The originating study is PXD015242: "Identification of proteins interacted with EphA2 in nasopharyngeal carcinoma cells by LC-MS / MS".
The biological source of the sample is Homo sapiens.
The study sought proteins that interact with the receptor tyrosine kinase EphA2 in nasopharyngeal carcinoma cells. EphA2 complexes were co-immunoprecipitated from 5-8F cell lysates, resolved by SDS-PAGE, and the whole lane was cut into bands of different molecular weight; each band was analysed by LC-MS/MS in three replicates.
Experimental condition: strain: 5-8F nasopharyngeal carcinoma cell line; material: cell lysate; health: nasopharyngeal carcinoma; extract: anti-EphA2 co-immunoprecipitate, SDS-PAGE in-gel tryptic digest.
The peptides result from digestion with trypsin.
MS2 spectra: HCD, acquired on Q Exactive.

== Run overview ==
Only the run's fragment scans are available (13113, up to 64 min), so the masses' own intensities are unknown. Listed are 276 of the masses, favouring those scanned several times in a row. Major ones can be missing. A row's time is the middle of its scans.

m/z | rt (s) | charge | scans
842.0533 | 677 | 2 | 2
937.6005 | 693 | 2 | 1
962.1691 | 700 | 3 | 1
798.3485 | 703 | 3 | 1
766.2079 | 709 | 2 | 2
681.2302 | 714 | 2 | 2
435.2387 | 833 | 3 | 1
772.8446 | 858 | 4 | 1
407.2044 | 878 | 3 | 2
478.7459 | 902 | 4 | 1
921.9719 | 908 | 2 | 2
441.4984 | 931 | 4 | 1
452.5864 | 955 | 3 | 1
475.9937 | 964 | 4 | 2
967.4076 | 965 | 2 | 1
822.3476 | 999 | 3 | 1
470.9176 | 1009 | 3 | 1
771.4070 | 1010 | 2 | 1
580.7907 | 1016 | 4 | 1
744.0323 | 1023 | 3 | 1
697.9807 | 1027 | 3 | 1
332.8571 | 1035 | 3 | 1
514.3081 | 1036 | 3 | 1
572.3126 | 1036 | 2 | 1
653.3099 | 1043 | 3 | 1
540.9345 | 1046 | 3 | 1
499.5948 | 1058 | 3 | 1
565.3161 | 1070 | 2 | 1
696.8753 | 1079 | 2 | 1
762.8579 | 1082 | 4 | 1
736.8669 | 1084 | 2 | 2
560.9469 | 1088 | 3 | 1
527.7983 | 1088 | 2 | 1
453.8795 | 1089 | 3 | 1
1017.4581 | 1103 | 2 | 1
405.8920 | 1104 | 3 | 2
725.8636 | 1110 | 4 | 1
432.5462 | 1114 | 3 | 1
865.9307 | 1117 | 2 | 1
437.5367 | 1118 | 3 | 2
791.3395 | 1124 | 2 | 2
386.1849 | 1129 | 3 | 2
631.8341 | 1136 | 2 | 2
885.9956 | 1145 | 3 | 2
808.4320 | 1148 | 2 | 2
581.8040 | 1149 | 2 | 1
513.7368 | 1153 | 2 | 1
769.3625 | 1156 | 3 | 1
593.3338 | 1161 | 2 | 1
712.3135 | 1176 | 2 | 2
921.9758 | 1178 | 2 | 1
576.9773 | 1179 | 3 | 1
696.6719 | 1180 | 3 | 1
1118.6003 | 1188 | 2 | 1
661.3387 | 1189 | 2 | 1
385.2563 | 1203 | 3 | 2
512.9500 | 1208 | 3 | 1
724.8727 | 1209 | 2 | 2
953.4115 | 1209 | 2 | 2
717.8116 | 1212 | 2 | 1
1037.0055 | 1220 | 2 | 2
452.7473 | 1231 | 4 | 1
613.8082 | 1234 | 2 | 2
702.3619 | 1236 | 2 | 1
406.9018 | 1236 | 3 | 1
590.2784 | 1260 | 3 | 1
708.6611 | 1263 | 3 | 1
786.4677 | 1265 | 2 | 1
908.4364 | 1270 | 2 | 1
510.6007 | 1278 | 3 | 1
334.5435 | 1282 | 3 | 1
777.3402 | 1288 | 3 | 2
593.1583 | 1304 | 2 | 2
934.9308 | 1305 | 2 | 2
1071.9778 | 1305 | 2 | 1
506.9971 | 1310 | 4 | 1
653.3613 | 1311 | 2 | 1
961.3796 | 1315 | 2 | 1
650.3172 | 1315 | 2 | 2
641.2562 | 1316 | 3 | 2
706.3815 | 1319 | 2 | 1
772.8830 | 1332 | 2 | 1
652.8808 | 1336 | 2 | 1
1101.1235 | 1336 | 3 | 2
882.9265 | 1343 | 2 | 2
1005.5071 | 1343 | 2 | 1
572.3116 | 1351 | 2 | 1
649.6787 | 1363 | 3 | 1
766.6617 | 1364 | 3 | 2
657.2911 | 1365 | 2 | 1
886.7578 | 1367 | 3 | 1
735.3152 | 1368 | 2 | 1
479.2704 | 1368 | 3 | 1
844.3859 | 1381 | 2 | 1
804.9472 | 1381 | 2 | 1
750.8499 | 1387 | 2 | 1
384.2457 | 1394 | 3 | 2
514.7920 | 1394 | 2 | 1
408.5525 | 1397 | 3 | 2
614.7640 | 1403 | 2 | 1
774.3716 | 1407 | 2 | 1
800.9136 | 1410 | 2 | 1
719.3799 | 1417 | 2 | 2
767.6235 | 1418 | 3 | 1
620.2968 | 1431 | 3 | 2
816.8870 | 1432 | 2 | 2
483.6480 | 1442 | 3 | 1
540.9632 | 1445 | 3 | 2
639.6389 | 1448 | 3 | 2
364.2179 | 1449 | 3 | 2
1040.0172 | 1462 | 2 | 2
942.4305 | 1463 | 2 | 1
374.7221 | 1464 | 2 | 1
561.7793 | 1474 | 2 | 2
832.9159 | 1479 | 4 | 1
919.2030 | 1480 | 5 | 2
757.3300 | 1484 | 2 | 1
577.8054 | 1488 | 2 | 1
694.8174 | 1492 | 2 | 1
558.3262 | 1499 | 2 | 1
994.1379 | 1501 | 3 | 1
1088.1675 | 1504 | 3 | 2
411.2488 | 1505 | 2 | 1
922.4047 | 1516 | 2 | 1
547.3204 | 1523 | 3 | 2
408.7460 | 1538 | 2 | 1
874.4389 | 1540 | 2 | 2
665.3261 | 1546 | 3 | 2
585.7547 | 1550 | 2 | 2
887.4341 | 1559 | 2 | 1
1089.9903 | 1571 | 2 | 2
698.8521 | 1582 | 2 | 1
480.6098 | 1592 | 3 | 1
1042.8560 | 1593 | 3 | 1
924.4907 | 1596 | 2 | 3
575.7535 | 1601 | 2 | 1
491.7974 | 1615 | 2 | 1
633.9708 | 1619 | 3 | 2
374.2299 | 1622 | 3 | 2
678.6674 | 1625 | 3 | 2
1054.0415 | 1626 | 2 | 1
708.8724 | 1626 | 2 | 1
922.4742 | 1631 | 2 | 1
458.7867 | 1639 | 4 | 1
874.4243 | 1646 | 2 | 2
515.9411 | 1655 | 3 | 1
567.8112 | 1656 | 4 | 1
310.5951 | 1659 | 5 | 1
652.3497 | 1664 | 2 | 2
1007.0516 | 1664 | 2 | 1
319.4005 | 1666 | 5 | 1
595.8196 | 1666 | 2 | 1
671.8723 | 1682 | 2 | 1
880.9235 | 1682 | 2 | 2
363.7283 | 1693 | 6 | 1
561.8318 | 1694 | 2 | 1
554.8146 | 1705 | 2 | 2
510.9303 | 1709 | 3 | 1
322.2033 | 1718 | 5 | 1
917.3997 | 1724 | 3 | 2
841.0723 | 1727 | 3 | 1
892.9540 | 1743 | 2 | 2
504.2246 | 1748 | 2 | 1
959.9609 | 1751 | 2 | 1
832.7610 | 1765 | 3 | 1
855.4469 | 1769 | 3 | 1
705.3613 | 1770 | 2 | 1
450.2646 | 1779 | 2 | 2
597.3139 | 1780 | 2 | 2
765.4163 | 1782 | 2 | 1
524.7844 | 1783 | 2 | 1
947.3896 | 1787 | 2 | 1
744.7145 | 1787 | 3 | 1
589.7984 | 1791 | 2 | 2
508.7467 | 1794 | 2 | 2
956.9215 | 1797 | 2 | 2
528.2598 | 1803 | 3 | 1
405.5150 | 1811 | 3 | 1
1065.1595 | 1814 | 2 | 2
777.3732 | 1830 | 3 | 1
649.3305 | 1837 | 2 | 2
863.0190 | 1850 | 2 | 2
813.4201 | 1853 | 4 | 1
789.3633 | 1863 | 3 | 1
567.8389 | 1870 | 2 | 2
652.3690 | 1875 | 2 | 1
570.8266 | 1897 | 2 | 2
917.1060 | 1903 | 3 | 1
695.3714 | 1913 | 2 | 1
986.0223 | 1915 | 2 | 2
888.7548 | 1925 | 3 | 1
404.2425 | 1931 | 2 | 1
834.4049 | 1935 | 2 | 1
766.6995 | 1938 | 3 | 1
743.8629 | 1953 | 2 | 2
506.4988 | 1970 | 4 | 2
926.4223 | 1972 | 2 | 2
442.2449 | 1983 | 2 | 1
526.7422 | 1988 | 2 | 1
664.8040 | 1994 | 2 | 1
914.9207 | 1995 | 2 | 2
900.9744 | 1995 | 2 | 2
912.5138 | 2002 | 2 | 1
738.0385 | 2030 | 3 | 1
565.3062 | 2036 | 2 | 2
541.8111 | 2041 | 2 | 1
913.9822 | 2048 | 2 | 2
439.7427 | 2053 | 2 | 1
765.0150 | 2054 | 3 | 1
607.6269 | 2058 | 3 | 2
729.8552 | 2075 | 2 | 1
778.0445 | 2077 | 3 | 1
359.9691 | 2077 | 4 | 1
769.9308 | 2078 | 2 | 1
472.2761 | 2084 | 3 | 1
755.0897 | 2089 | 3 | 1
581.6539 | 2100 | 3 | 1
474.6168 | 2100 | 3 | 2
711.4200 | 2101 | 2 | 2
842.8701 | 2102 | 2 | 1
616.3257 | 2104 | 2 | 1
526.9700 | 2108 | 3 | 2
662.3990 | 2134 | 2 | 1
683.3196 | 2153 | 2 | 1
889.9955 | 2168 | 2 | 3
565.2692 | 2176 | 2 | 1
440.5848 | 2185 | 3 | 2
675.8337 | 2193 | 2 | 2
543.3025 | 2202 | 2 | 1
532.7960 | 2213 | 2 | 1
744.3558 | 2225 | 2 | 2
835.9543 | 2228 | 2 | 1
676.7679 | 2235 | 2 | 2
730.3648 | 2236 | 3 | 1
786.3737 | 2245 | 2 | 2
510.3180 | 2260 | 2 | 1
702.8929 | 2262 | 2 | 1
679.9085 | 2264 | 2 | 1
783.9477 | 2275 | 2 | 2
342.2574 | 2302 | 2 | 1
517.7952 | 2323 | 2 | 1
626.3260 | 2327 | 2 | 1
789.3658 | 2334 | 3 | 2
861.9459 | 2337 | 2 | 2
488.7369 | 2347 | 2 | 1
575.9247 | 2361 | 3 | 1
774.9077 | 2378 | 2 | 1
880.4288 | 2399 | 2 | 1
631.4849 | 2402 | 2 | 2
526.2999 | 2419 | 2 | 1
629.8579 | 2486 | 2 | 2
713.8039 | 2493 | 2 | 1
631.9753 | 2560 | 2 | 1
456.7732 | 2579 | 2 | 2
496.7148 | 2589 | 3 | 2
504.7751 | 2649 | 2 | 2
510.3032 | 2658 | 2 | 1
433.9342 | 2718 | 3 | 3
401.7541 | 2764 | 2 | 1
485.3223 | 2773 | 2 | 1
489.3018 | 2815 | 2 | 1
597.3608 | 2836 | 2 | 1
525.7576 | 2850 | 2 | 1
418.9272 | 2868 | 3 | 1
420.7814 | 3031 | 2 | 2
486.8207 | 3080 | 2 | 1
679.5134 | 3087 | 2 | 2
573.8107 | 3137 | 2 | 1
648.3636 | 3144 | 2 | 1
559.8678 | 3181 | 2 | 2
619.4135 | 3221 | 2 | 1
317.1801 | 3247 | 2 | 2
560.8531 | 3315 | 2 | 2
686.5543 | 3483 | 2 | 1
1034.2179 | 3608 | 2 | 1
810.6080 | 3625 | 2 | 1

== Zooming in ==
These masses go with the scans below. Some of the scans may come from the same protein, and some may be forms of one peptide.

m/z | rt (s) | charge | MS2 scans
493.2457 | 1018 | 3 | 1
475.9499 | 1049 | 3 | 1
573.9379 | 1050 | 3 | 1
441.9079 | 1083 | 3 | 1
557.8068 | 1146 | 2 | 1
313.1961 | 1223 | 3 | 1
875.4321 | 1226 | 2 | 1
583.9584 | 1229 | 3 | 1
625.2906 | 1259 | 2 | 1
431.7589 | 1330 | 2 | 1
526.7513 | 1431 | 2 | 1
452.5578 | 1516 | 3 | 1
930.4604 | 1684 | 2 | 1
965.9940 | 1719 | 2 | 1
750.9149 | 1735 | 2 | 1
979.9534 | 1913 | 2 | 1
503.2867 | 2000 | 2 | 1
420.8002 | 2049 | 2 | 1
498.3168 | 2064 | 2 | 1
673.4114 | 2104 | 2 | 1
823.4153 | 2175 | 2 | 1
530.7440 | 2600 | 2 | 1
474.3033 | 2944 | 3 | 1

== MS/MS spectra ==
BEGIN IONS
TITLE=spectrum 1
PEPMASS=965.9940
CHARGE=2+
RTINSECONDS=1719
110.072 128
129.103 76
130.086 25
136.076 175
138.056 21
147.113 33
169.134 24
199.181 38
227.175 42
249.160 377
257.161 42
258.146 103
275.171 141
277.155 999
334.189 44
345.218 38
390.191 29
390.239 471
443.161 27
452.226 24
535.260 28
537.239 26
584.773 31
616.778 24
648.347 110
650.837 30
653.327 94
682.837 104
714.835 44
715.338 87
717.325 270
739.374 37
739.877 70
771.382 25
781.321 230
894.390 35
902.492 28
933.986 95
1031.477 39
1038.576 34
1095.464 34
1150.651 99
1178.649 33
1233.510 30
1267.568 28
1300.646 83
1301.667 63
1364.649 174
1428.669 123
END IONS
Assignment: YLILPVHSNIPM(+15.99)M(+15.99)DQK, 0.99
Marked peaks: 110.072 = imm(H), 129.103 = y(1)-H2O, 130.086 = y(1)-NH3, 136.076 = imm(Y), 147.113 = y(1), 199.181 = int. LI-CO, 227.175 = int. LI, 249.160 = a(2), 257.161 = y(2)-H2O, 258.146 = y(2)-NH3, 275.171 = y(2), 277.155 = b(2), 334.189 = int. PVH, 390.191 = y(3), 390.239 = b(3), 452.226 = int. HSNI, 535.260 = int. PVHSN, 537.239 = y(4), 584.773 = y(10)-CH4SO++, 616.778 = y(10)++, 648.347 = int. PVHSNI, 682.837 = y(12)-CH4SO++, 714.835 = y(12)++, 717.325 = y(6)-CH4SO, 771.382 = b(13)++, 781.321 = y(6), 894.390 = y(7), 933.986 = precursor-CH4SO++, 1031.477 = y(9)-CH4SO, 1095.464 = y(9), 1150.651 = b(10), 1428.669 = y(12)

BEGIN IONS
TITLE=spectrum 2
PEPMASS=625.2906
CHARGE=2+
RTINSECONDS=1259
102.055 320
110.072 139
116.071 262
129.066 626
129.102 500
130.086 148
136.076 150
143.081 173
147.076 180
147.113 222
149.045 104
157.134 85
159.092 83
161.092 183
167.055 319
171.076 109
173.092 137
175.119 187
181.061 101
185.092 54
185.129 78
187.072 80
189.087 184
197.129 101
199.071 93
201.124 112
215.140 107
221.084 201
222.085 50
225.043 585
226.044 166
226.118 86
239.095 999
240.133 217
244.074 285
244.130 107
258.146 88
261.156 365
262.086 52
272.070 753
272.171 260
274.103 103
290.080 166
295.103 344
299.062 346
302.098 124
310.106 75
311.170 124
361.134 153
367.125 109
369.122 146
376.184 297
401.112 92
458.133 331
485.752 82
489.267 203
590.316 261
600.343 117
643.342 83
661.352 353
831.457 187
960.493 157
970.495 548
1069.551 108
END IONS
Assignment: EC(+57.02)EGLATLDNK, 0.99
Marked peaks: 102.055 = a(1), 129.102 = y(1)-H2O, 130.086 = y(1)-NH3, 147.113 = y(1), 244.130 = y(2)-NH3, 261.156 = y(2), 262.086 = a(2), 272.070 = b(2)-H2O, 290.080 = b(2), 376.184 = y(3), 401.112 = b(3)-H2O, 458.133 = b(4)-H2O, 489.267 = y(4), 590.316 = y(5), 643.342 = y(6)-H2O, 661.352 = y(6), 831.457 = y(8), 960.493 = y(9)

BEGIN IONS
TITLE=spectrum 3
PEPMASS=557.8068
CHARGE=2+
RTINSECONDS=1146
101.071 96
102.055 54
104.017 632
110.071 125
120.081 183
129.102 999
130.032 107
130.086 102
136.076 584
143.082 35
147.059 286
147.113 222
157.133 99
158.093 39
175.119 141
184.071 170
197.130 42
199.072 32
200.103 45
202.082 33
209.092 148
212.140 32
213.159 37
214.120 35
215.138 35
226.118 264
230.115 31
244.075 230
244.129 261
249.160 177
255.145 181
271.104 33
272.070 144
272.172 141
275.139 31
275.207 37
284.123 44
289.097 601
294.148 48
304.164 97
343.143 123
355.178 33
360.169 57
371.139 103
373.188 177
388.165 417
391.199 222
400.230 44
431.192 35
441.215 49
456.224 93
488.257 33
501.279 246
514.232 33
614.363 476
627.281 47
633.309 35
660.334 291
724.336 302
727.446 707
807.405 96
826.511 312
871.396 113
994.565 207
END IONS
Assignment: AAMNIPRVDK, 0.55
Marked peaks: 129.102 = y(1)-H2O, 130.086 = y(1)-NH3, 143.082 = b(2), 147.113 = y(1), 244.129 = y(2)-H2O, 360.169 = a(4), 371.139 = b(4)-NH3, 388.165 = b(4), 456.224 = int. MNIP, 614.363 = y(5), 727.446 = y(6)
Further peaks fit a co-eluting peptide: DKFPGEFM(+15.99)K, charge 2, m/z 557.77; its peaks: 294.148 = y(2), 391.199 = b(3), 441.215 = y(3), 627.281 = y(5), 724.336 = y(6), 871.396 = y(7)

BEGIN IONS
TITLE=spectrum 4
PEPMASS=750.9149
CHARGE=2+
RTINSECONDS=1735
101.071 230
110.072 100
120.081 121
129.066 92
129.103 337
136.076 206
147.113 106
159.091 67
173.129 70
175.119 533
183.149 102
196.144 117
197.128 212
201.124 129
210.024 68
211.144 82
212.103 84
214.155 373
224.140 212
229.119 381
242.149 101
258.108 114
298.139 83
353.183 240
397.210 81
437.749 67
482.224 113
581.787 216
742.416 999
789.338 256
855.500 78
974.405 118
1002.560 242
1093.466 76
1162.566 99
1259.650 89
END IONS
Assignment: QLQEFIPNIKDR, 0.90
Marked peaks: 101.071 = a(1), 120.081 = imm(F), 175.119 = y(1), 183.149 = int. IP-CO, 211.144 = int. IP, 212.103 = int. PN, 214.155 = a(2), 224.140 = b(2)-H2O, 242.149 = b(2), 258.108 = int. QE, 353.183 = b(3)-NH3, 482.224 = b(4)-NH3, 742.416 = y(6), 855.500 = y(7), 1002.560 = y(8), 1259.650 = y(10)

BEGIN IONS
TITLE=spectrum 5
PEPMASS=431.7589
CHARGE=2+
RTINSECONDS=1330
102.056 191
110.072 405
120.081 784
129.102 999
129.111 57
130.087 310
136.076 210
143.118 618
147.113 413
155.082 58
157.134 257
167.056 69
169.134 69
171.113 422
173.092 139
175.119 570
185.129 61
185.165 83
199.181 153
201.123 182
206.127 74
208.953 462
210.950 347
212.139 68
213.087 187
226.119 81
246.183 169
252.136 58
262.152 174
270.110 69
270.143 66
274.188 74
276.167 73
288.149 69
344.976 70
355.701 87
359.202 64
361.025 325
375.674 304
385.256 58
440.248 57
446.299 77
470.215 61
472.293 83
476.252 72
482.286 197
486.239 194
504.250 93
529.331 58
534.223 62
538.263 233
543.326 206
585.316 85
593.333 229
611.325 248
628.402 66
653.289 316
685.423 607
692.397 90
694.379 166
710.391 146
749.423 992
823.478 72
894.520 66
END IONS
Assignment: IGVM(+15.99)SLVK, 0.99
Marked peaks: 129.102 = y(1)-H2O, 130.087 = y(1)-NH3, 143.118 = a(2), 147.113 = y(1), 171.113 = b(2), 246.183 = y(2), 440.248 = b(5)-CH4SO, 446.299 = y(4), 476.252 = a(5), 486.239 = b(5)-H2O, 504.250 = b(5), 529.331 = y(5)-CH4SO, 593.333 = y(5), 628.402 = y(6)-CH4SO, 685.423 = y(7)-CH4SO, 692.397 = y(6), 749.423 = y(7)
Further peaks fit a co-eluting peptide: M(+15.99)KEEVPTALVEAHVR, charge 4, m/z 431.98; its peaks: 175.119 = y(1), 274.188 = y(2), 482.286 = y(4), 534.223 = b(4), 611.325 = y(5), 710.391 = y(6), 823.478 = y(7), 894.520 = y(8)

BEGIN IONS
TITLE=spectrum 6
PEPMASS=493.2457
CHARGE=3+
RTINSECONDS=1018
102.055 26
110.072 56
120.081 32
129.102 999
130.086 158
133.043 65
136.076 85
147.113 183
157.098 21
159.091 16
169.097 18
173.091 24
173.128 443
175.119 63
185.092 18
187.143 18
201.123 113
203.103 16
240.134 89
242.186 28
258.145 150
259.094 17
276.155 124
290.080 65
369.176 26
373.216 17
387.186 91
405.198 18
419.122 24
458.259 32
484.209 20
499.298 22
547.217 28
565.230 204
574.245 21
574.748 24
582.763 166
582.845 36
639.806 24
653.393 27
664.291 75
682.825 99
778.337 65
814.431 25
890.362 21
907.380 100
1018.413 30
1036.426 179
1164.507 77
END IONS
Assignment: ISLKEENVC(+57.02)EEK, 0.99
Marked peaks: 102.055 = imm(E), 129.102 = y(1)-H2O, 130.086 = y(1)-NH3, 133.043 = imm(C(cam)), 147.113 = y(1), 173.128 = a(2), 201.123 = b(2), 203.103 = y(3)++, 242.186 = int. LK, 258.145 = y(2)-H2O, 259.094 = int. EE, 276.155 = y(2), 290.080 = int. C(+57.02)E, 387.186 = y(3)-H2O, 405.198 = y(3), 419.122 = int. C(+57.02)EE, 458.259 = int. SLKE, 547.217 = y(4)-H2O, 565.230 = y(4), 574.245 = y(9)-NH3++, 574.748 = y(9)-NH3++ 13C, 582.763 = y(9)++, 664.291 = y(5), 682.825 = y(11)++, 778.337 = y(6), 814.431 = b(7), 890.362 = y(7)-NH3, 907.380 = y(7), 1018.413 = y(8)-H2O, 1036.426 = y(8), 1164.507 = y(9)

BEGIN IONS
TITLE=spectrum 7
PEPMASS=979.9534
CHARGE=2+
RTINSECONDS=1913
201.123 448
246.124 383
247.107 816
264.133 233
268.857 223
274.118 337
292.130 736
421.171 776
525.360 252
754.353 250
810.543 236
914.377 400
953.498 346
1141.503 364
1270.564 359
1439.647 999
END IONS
Assignment: QYEVGLQNLC(+57.02)NSYQSR, 0.90
Marked peaks: 264.133 = a(2), 274.118 = b(2)-H2O, 292.130 = b(2), 421.171 = b(3), 754.353 = y(6), 914.377 = y(7), 1141.503 = y(9), 1439.647 = y(12)

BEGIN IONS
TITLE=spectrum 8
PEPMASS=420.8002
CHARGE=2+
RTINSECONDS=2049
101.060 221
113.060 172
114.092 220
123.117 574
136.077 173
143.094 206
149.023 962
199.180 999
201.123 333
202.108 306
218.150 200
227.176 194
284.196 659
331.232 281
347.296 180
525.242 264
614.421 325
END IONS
Assignment: LLGIILAK, 0.98
Marked peaks: 199.180 = a(2), 201.123 = y(2)-NH3, 218.150 = y(2), 227.176 = b(2), 284.196 = b(3), 331.232 = y(3), 614.421 = y(6)

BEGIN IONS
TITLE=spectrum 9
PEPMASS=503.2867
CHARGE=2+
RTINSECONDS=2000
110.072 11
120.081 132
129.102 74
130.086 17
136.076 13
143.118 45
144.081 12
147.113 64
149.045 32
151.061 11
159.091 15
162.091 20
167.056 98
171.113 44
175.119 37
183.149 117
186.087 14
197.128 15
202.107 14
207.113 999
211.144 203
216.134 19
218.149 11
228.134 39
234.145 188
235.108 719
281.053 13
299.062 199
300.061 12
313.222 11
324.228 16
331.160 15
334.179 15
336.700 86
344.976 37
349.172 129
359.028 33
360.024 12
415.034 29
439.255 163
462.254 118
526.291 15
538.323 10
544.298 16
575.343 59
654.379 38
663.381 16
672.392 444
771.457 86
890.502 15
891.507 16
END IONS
Assignment: SFVPLLDSK, 0.99
Marked peaks: 120.081 = imm(F), 129.102 = y(1)-H2O, 130.086 = y(1)-NH3, 147.113 = y(1), 183.149 = int. PL-CO, 197.128 = int. VP, 207.113 = a(2), 211.144 = int. PL, 216.134 = y(2)-H2O, 234.145 = y(2), 235.108 = b(2), 324.228 = int. PLL, 331.160 = y(3)-H2O, 334.179 = b(3), 336.700 = y(6)++, 349.172 = y(3), 439.255 = int. PLLD, 462.254 = y(4), 526.291 = int. PLLDS, 575.343 = y(5), 654.379 = y(6)-H2O, 672.392 = y(6), 771.457 = y(7)

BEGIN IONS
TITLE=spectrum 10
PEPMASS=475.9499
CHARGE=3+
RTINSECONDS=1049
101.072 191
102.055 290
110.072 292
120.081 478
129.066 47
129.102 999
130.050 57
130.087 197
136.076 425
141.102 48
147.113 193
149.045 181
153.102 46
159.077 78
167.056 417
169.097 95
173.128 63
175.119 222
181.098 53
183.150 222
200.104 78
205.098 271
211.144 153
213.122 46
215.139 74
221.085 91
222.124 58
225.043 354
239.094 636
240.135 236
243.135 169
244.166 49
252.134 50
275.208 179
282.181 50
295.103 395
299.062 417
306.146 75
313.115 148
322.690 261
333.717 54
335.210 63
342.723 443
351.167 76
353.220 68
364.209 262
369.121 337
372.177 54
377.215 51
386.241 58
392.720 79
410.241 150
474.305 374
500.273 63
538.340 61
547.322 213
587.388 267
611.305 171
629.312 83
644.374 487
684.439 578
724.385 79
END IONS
Assignment: EKLEELPLAQKK, 0.99
Marked peaks: 101.072 = imm(Q), 102.055 = a(1), 129.102 = y(1)-H2O, 130.087 = y(1)-NH3, 147.113 = y(1), 240.135 = b(2)-H2O, 275.208 = y(2), 282.181 = int. PLA, 342.723 = y(6)++, 353.220 = b(3)-H2O, 372.177 = int. LEE, 386.241 = y(3)-NH3, 410.241 = int. PLAQ, 474.305 = y(4), 500.273 = b(4), 538.340 = int. PLAQK, 587.388 = y(5), 611.305 = b(5)-H2O, 629.312 = b(5), 684.439 = y(6), 724.385 = b(6)-H2O

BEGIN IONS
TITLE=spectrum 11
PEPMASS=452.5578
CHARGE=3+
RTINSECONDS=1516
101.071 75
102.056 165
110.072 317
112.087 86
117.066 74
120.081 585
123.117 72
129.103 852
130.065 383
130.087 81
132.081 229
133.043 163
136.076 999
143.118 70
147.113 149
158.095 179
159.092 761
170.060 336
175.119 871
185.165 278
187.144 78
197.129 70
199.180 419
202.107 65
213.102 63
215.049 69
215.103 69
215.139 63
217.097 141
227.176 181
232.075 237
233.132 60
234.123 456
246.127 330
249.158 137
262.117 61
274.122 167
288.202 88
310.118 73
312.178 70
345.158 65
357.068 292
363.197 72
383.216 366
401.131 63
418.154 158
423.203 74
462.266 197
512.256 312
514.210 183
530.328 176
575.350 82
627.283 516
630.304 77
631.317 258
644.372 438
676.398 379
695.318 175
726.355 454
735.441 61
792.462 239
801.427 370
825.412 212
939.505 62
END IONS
Assignment: WAC(+57.02)LVVDEAHR, 0.99
Marked peaks: 102.056 = imm(E), 110.072 = imm(H), 112.087 = imm(R-NH3), 133.043 = imm(C(cam)), 158.095 = y(1)-NH3, 159.092 = imm(W), 175.119 = y(1), 312.178 = y(2), 345.158 = int. AC(+57.02)L, 383.216 = y(3), 418.154 = b(3), 512.256 = y(4), 627.283 = y(5), 630.304 = b(5), 726.355 = y(6), 825.412 = y(7)

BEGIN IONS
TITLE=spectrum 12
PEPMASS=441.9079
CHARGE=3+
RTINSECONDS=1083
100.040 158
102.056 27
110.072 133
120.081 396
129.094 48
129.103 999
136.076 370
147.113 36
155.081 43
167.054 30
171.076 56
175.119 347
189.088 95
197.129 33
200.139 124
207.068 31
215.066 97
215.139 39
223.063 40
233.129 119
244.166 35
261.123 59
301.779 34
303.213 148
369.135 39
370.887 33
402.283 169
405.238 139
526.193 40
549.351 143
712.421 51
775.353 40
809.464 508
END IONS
Assignment: (+42.01)-GDTAKPYFVKR, 0.99
Marked peaks: 100.040 = b(1), 120.081 = imm(F), 136.076 = imm(Y), 175.119 = y(1), 200.139 = int. AK, 215.066 = b(2), 233.129 = int. PY-CO, 261.123 = int. PY, 303.213 = y(2), 369.135 = b(4)-H2O, 402.283 = y(3), 405.238 = y(6)++, 549.351 = y(4), 712.421 = y(5), 775.353 = b(7), 809.464 = y(6)

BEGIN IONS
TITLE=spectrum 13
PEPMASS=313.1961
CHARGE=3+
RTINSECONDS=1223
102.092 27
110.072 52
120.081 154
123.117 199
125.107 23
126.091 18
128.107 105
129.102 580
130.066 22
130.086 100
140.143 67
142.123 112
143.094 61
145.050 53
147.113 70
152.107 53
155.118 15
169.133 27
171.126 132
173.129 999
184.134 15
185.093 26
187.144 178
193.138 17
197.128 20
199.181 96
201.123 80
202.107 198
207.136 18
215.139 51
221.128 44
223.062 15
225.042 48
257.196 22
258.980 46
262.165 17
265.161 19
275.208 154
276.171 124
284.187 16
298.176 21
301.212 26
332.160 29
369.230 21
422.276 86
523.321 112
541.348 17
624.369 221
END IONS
Assignment: SLLTTFKK, 0.99
Marked peaks: 120.081 = imm(F), 129.102 = y(1)-H2O, 130.086 = y(1)-NH3, 147.113 = y(1), 173.129 = a(2), 187.144 = int. LT-CO, 197.128 = int. LT-H2O, 201.123 = b(2), 215.139 = int. LT, 257.196 = y(2)-H2O, 262.165 = y(4)++, 275.208 = y(2), 276.171 = int. FK, 284.187 = y(7)+++, 369.230 = y(6)++, 422.276 = y(3), 523.321 = y(4), 624.369 = y(5)

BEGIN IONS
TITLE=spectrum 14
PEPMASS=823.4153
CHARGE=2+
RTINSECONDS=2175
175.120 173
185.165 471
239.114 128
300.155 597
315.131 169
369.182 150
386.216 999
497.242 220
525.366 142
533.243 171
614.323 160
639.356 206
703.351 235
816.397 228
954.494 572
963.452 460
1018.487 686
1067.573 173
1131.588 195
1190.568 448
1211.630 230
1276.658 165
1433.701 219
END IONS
Assignment: ADIAGSISDLGLM(+15.99)PGGR, 0.90
Marked peaks: 175.120 = y(1), 300.155 = b(3), 369.182 = y(4)-NH3, 386.216 = y(4), 497.242 = b(6)-H2O, 533.243 = y(5), 639.356 = y(7)-CH4SO, 703.351 = y(7), 954.494 = y(10)-CH4SO, 1018.487 = y(10), 1131.588 = y(11), 1211.630 = y(13)-CH4SO

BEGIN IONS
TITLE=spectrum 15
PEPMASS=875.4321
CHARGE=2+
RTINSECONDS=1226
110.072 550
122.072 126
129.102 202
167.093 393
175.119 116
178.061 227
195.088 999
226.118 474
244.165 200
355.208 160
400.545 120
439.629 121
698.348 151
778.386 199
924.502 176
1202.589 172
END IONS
Assignment: GHPQQDYLIIDDHAK, 0.90
Marked peaks: 110.072 = imm(H), 129.102 = y(1)-H2O, 167.093 = a(2), 195.088 = b(2), 226.118 = int. PQ, 355.208 = y(3), 698.348 = y(6), 778.386 = y(13)++, 924.502 = y(8), 1202.589 = y(10)

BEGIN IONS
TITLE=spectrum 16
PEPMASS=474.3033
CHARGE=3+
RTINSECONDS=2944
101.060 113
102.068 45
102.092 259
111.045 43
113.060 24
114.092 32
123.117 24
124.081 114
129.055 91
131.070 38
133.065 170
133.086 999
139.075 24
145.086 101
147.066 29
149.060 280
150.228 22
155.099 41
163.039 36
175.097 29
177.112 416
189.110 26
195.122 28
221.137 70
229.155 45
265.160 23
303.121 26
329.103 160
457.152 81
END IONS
Assignment: unassigned

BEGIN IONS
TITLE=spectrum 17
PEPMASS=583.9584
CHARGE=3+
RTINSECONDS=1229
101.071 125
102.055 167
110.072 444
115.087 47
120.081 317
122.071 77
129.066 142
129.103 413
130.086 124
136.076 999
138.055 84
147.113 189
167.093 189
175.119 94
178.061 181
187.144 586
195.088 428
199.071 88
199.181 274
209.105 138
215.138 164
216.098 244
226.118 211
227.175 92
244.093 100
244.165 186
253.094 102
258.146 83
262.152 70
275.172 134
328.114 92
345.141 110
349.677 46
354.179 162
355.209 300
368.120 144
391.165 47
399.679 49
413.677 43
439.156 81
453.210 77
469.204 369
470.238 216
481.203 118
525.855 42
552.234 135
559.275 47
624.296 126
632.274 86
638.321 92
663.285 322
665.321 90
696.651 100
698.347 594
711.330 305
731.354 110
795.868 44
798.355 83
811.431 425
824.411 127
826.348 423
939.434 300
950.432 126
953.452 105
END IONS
Same neutral mass as scan 15, in a different charge state and at about the same time. Recurring here: that scan's b(2), y(3) and y(6).
Assignment: GHPQQDYLIIDDHAK, 0.99
Marked peaks: 101.071 = imm(Q), 110.072 = imm(H), 129.103 = y(1)-H2O, 130.086 = y(1)-NH3, 136.076 = imm(Y), 147.113 = y(1), 167.093 = a(2), 195.088 = b(2), 199.181 = int. LI-CO, 209.105 = int. HA, 216.098 = int. QD-CO, 226.118 = int. PQ, 227.175 = int. LI, 244.093 = int. QD, 253.094 = int. DH, 349.677 = y(6)++, 354.179 = int. PQQ, 355.209 = y(3), 368.120 = int. DDH, 413.677 = b(7)++, 439.156 = int. DDHA, 453.210 = y(4)-NH3, 469.204 = int. PQQD, 470.238 = y(4), 481.203 = int. IDDH, 663.285 = b(6), 698.347 = y(6), 798.355 = a(7), 811.431 = y(7), 826.348 = b(7), 939.434 = b(8)

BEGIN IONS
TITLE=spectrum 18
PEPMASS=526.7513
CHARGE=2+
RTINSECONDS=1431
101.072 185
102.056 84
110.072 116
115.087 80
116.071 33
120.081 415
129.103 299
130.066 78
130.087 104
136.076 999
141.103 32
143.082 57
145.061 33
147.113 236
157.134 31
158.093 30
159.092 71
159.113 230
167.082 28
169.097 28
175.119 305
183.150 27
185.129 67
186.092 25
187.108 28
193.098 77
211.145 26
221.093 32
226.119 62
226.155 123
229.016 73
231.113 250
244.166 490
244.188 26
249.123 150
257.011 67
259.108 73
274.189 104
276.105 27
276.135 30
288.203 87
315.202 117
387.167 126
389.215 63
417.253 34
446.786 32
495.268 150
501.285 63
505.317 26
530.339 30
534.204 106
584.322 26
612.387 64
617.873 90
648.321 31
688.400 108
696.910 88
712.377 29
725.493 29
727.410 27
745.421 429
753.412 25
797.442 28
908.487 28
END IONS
Assignment: EFQM(+15.99)WAPK, 0.90
Marked peaks: 101.072 = imm(Q), 102.056 = a(1), 120.081 = imm(F), 129.103 = y(1)-H2O, 130.087 = y(1)-NH3, 147.113 = y(1), 159.092 = imm(W), 226.155 = y(2)-H2O, 244.166 = y(2), 249.123 = a(2), 259.108 = b(2)-H2O, 315.202 = y(3), 387.167 = b(3)-H2O, 501.285 = y(4), 534.204 = b(4)-H2O, 584.322 = y(5)-CH4SO, 648.321 = y(5), 712.377 = y(6)-CH4SO

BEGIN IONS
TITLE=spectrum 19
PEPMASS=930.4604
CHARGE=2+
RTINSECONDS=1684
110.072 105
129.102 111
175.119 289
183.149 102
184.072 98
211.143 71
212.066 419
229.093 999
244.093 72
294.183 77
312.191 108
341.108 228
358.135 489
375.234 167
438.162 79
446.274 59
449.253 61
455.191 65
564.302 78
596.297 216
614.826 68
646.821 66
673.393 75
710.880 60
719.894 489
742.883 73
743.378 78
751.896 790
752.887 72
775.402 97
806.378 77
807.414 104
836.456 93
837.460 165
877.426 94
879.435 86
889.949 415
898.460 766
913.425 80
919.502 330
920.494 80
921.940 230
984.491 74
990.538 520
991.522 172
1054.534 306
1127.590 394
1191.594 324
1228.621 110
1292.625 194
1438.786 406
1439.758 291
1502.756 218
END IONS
Assignment: NNEPLTHAM(+15.99)YNLASLR, 0.99
Marked peaks: 110.072 = imm(H), 175.119 = y(1), 183.149 = int. PL-CO, 211.143 = int. PL, 212.066 = b(2)-NH3, 229.093 = b(2), 244.093 = int. NE, 294.183 = int. PLT-H2O, 312.191 = int. PLT, 341.108 = b(3)-NH3, 358.135 = b(3), 375.234 = y(3), 438.162 = b(4)-NH3, 446.274 = y(4), 449.253 = int. PLTH, 455.191 = b(4), 564.302 = y(10)-CH4SO++, 596.297 = y(10)++, 614.826 = y(11)-CH4SO++, 646.821 = y(11)++, 673.393 = y(6), 719.894 = y(13)-CH4SO++, 742.883 = y(13)-H2O++, 743.378 = y(13)-NH3++, 751.896 = y(13)++, 806.378 = b(7), 807.414 = y(14)-H2O++, 836.456 = y(7), 877.426 = b(8), 898.460 = precursor-CH4SO++, 919.502 = y(8)-CH4SO, 921.940 = precursor-NH3++, 990.538 = y(9)-CH4SO, 1054.534 = y(9), 1127.590 = y(10)-CH4SO, 1191.594 = y(10), 1292.625 = y(11), 1438.786 = y(13)-CH4SO, 1502.756 = y(13)

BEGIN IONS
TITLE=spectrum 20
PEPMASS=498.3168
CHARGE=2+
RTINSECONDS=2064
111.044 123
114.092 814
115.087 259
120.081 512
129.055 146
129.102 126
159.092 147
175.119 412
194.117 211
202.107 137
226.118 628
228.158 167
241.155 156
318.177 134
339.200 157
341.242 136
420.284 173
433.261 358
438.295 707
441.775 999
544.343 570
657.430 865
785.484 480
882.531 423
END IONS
Assignment: IPQLLLE(+14.02)R, 0.90
Marked peaks: 175.119 = y(1), 226.118 = int. PQ, 318.177 = y(2), 339.200 = b(3), 433.261 = y(7)-NH3++, 441.775 = y(7)++, 544.343 = y(4), 657.430 = y(5), 785.484 = y(6), 882.531 = y(7)

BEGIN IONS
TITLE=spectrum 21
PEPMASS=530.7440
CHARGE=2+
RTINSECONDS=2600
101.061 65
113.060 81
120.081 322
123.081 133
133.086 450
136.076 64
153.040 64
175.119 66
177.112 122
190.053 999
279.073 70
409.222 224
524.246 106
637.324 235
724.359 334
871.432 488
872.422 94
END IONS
Assignment: (+42.01)-M(+15.99)FSLDSFR, 0.99
Marked peaks: 120.081 = imm(F), 175.119 = y(1), 190.053 = b(1), 409.222 = y(3), 524.246 = y(4), 637.324 = y(5), 724.359 = y(6), 871.432 = y(7)

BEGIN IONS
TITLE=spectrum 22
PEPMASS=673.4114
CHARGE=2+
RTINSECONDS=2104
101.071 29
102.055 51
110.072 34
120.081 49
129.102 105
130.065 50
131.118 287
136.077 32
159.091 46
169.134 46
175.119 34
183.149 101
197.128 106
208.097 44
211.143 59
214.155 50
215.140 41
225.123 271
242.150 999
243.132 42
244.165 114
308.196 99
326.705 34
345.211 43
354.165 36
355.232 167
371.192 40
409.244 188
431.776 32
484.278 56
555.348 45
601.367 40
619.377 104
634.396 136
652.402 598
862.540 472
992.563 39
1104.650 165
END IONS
Assignment: IQLEPLPPLTPK, 0.99
Marked peaks: 101.071 = imm(Q), 102.055 = imm(E), 129.102 = y(1)-H2O, 183.149 = int. PL-CO, 197.128 = int. LT-H2O, 211.143 = int. PL, 214.155 = a(2), 215.140 = int. LT, 225.123 = b(2)-NH3, 242.150 = b(2), 243.132 = int. LE, 244.165 = y(2), 308.196 = int. PLP, 326.705 = y(6)++, 345.211 = y(3), 355.232 = b(3), 371.192 = int. QLE, 409.244 = int. PPLT, 431.776 = y(8)++, 484.278 = b(4), 555.348 = y(5), 619.377 = int. PLPPLT, 634.396 = y(6)-H2O, 652.402 = y(6), 862.540 = y(8), 1104.650 = y(10)

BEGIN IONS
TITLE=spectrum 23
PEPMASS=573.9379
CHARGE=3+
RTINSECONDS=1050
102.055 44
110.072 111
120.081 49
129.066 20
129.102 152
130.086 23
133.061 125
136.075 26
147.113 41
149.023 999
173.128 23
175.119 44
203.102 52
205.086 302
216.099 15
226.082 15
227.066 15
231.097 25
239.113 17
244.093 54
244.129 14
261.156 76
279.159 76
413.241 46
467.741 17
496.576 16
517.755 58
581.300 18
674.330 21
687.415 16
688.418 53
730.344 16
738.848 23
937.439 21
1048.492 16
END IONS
Assignment: DQEDALNQRYPENK, 0.90
Marked peaks: 102.055 = imm(E), 129.102 = y(1)-H2O, 130.086 = y(1)-NH3, 136.075 = imm(Y), 147.113 = y(1), 216.099 = a(2), 226.082 = b(2)-H2O, 227.066 = b(2)-NH3, 244.093 = b(2), 244.129 = y(4)++, 261.156 = y(2), 467.741 = y(7)++, 581.300 = y(9)++, 674.330 = y(11)++, 730.344 = y(12)-NH3++, 738.848 = y(12)++

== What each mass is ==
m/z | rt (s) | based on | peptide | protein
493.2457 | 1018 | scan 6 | ISLKEENVC(+57.02)EEK | TUT7
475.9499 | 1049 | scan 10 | EKLEELPLAQKK | DYNC2I1
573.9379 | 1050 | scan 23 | DQEDALNQRYPENK | TUT7
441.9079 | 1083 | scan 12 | (+42.01)-GDTAKPYFVKR | TUT7
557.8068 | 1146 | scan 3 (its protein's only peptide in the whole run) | AAMNIPRVDK (uncertain) | WNK3, if the peptide is right (rests on one peptide)
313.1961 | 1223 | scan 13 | SLLTTFKK | TUT7
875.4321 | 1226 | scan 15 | GHPQQDYLIIDDHAK | TUT7
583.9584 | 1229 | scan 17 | GHPQQDYLIIDDHAK | TUT7
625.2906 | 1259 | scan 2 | EC(+57.02)EGLATLDNK | TUT7
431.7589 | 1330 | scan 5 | IGVM(+15.99)SLVK | CHD3
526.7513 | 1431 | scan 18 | EFQM(+15.99)WAPK | CHD3
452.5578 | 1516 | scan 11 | WAC(+57.02)LVVDEAHR | CHD3 (or a close relative)
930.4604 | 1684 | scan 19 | NNEPLTHAM(+15.99)YNLASLR | DHX30
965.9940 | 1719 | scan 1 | YLILPVHSNIPM(+15.99)M(+15.99)DQK | DHX30
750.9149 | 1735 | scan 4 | QLQEFIPNIKDR | TTF1
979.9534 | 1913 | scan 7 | QYEVGLQNLC(+57.02)NSYQSR | MORC2
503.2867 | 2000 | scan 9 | SFVPLLDSK | DYNC2I1
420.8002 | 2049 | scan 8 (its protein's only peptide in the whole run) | LLGIILAK | HEATR5A (rests on one peptide)
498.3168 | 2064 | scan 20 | IPQLLLE(+14.02)R | DHX30
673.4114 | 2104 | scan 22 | IQLEPLPPLTPK | TUT7
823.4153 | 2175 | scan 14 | ADIAGSISDLGLM(+15.99)PGGR | DYNC2I1
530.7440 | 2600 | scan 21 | (+42.01)-M(+15.99)FSLDSFR | DHX30
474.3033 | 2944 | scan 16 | not assigned | -

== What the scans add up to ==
- Scans 1, 19, 20 and 21: 4 peptides of ATP-dependent RNA helicase DHX30 (DHX30, Q7L2E3). These scans cover residues 1-8, 321-336, 467-474 and 699-714 of its 1194 residues.
- Scans 2, 6, 12, 13, 15, 17, 22 and 23: 7 peptides of Terminal uridylyltransferase 7 (TUT7, Q5VYS8). These scans cover residues 2-12, 27-41, 799-809, 926-937, 985-996, 1262-1269 and 1371-1384 of its 1495 residues.
- Scans 5, 11 and 18: 3 peptides of Chromodomain-helicase-DNA-binding protein 3 (CHD3, Q12873). These scans cover residues 803-810, 877-887 and 1492-1499 of its 2000 residues. 1 of the peptides could also come from a close relative.
- Scans 9, 10 and 14: 3 peptides of Cytoplasmic dynein 2 intermediate chain 1 (DYNC2I1, Q8WVS4). These scans cover residues 403-414, 667-675 and 819-835 of its 1066 residues.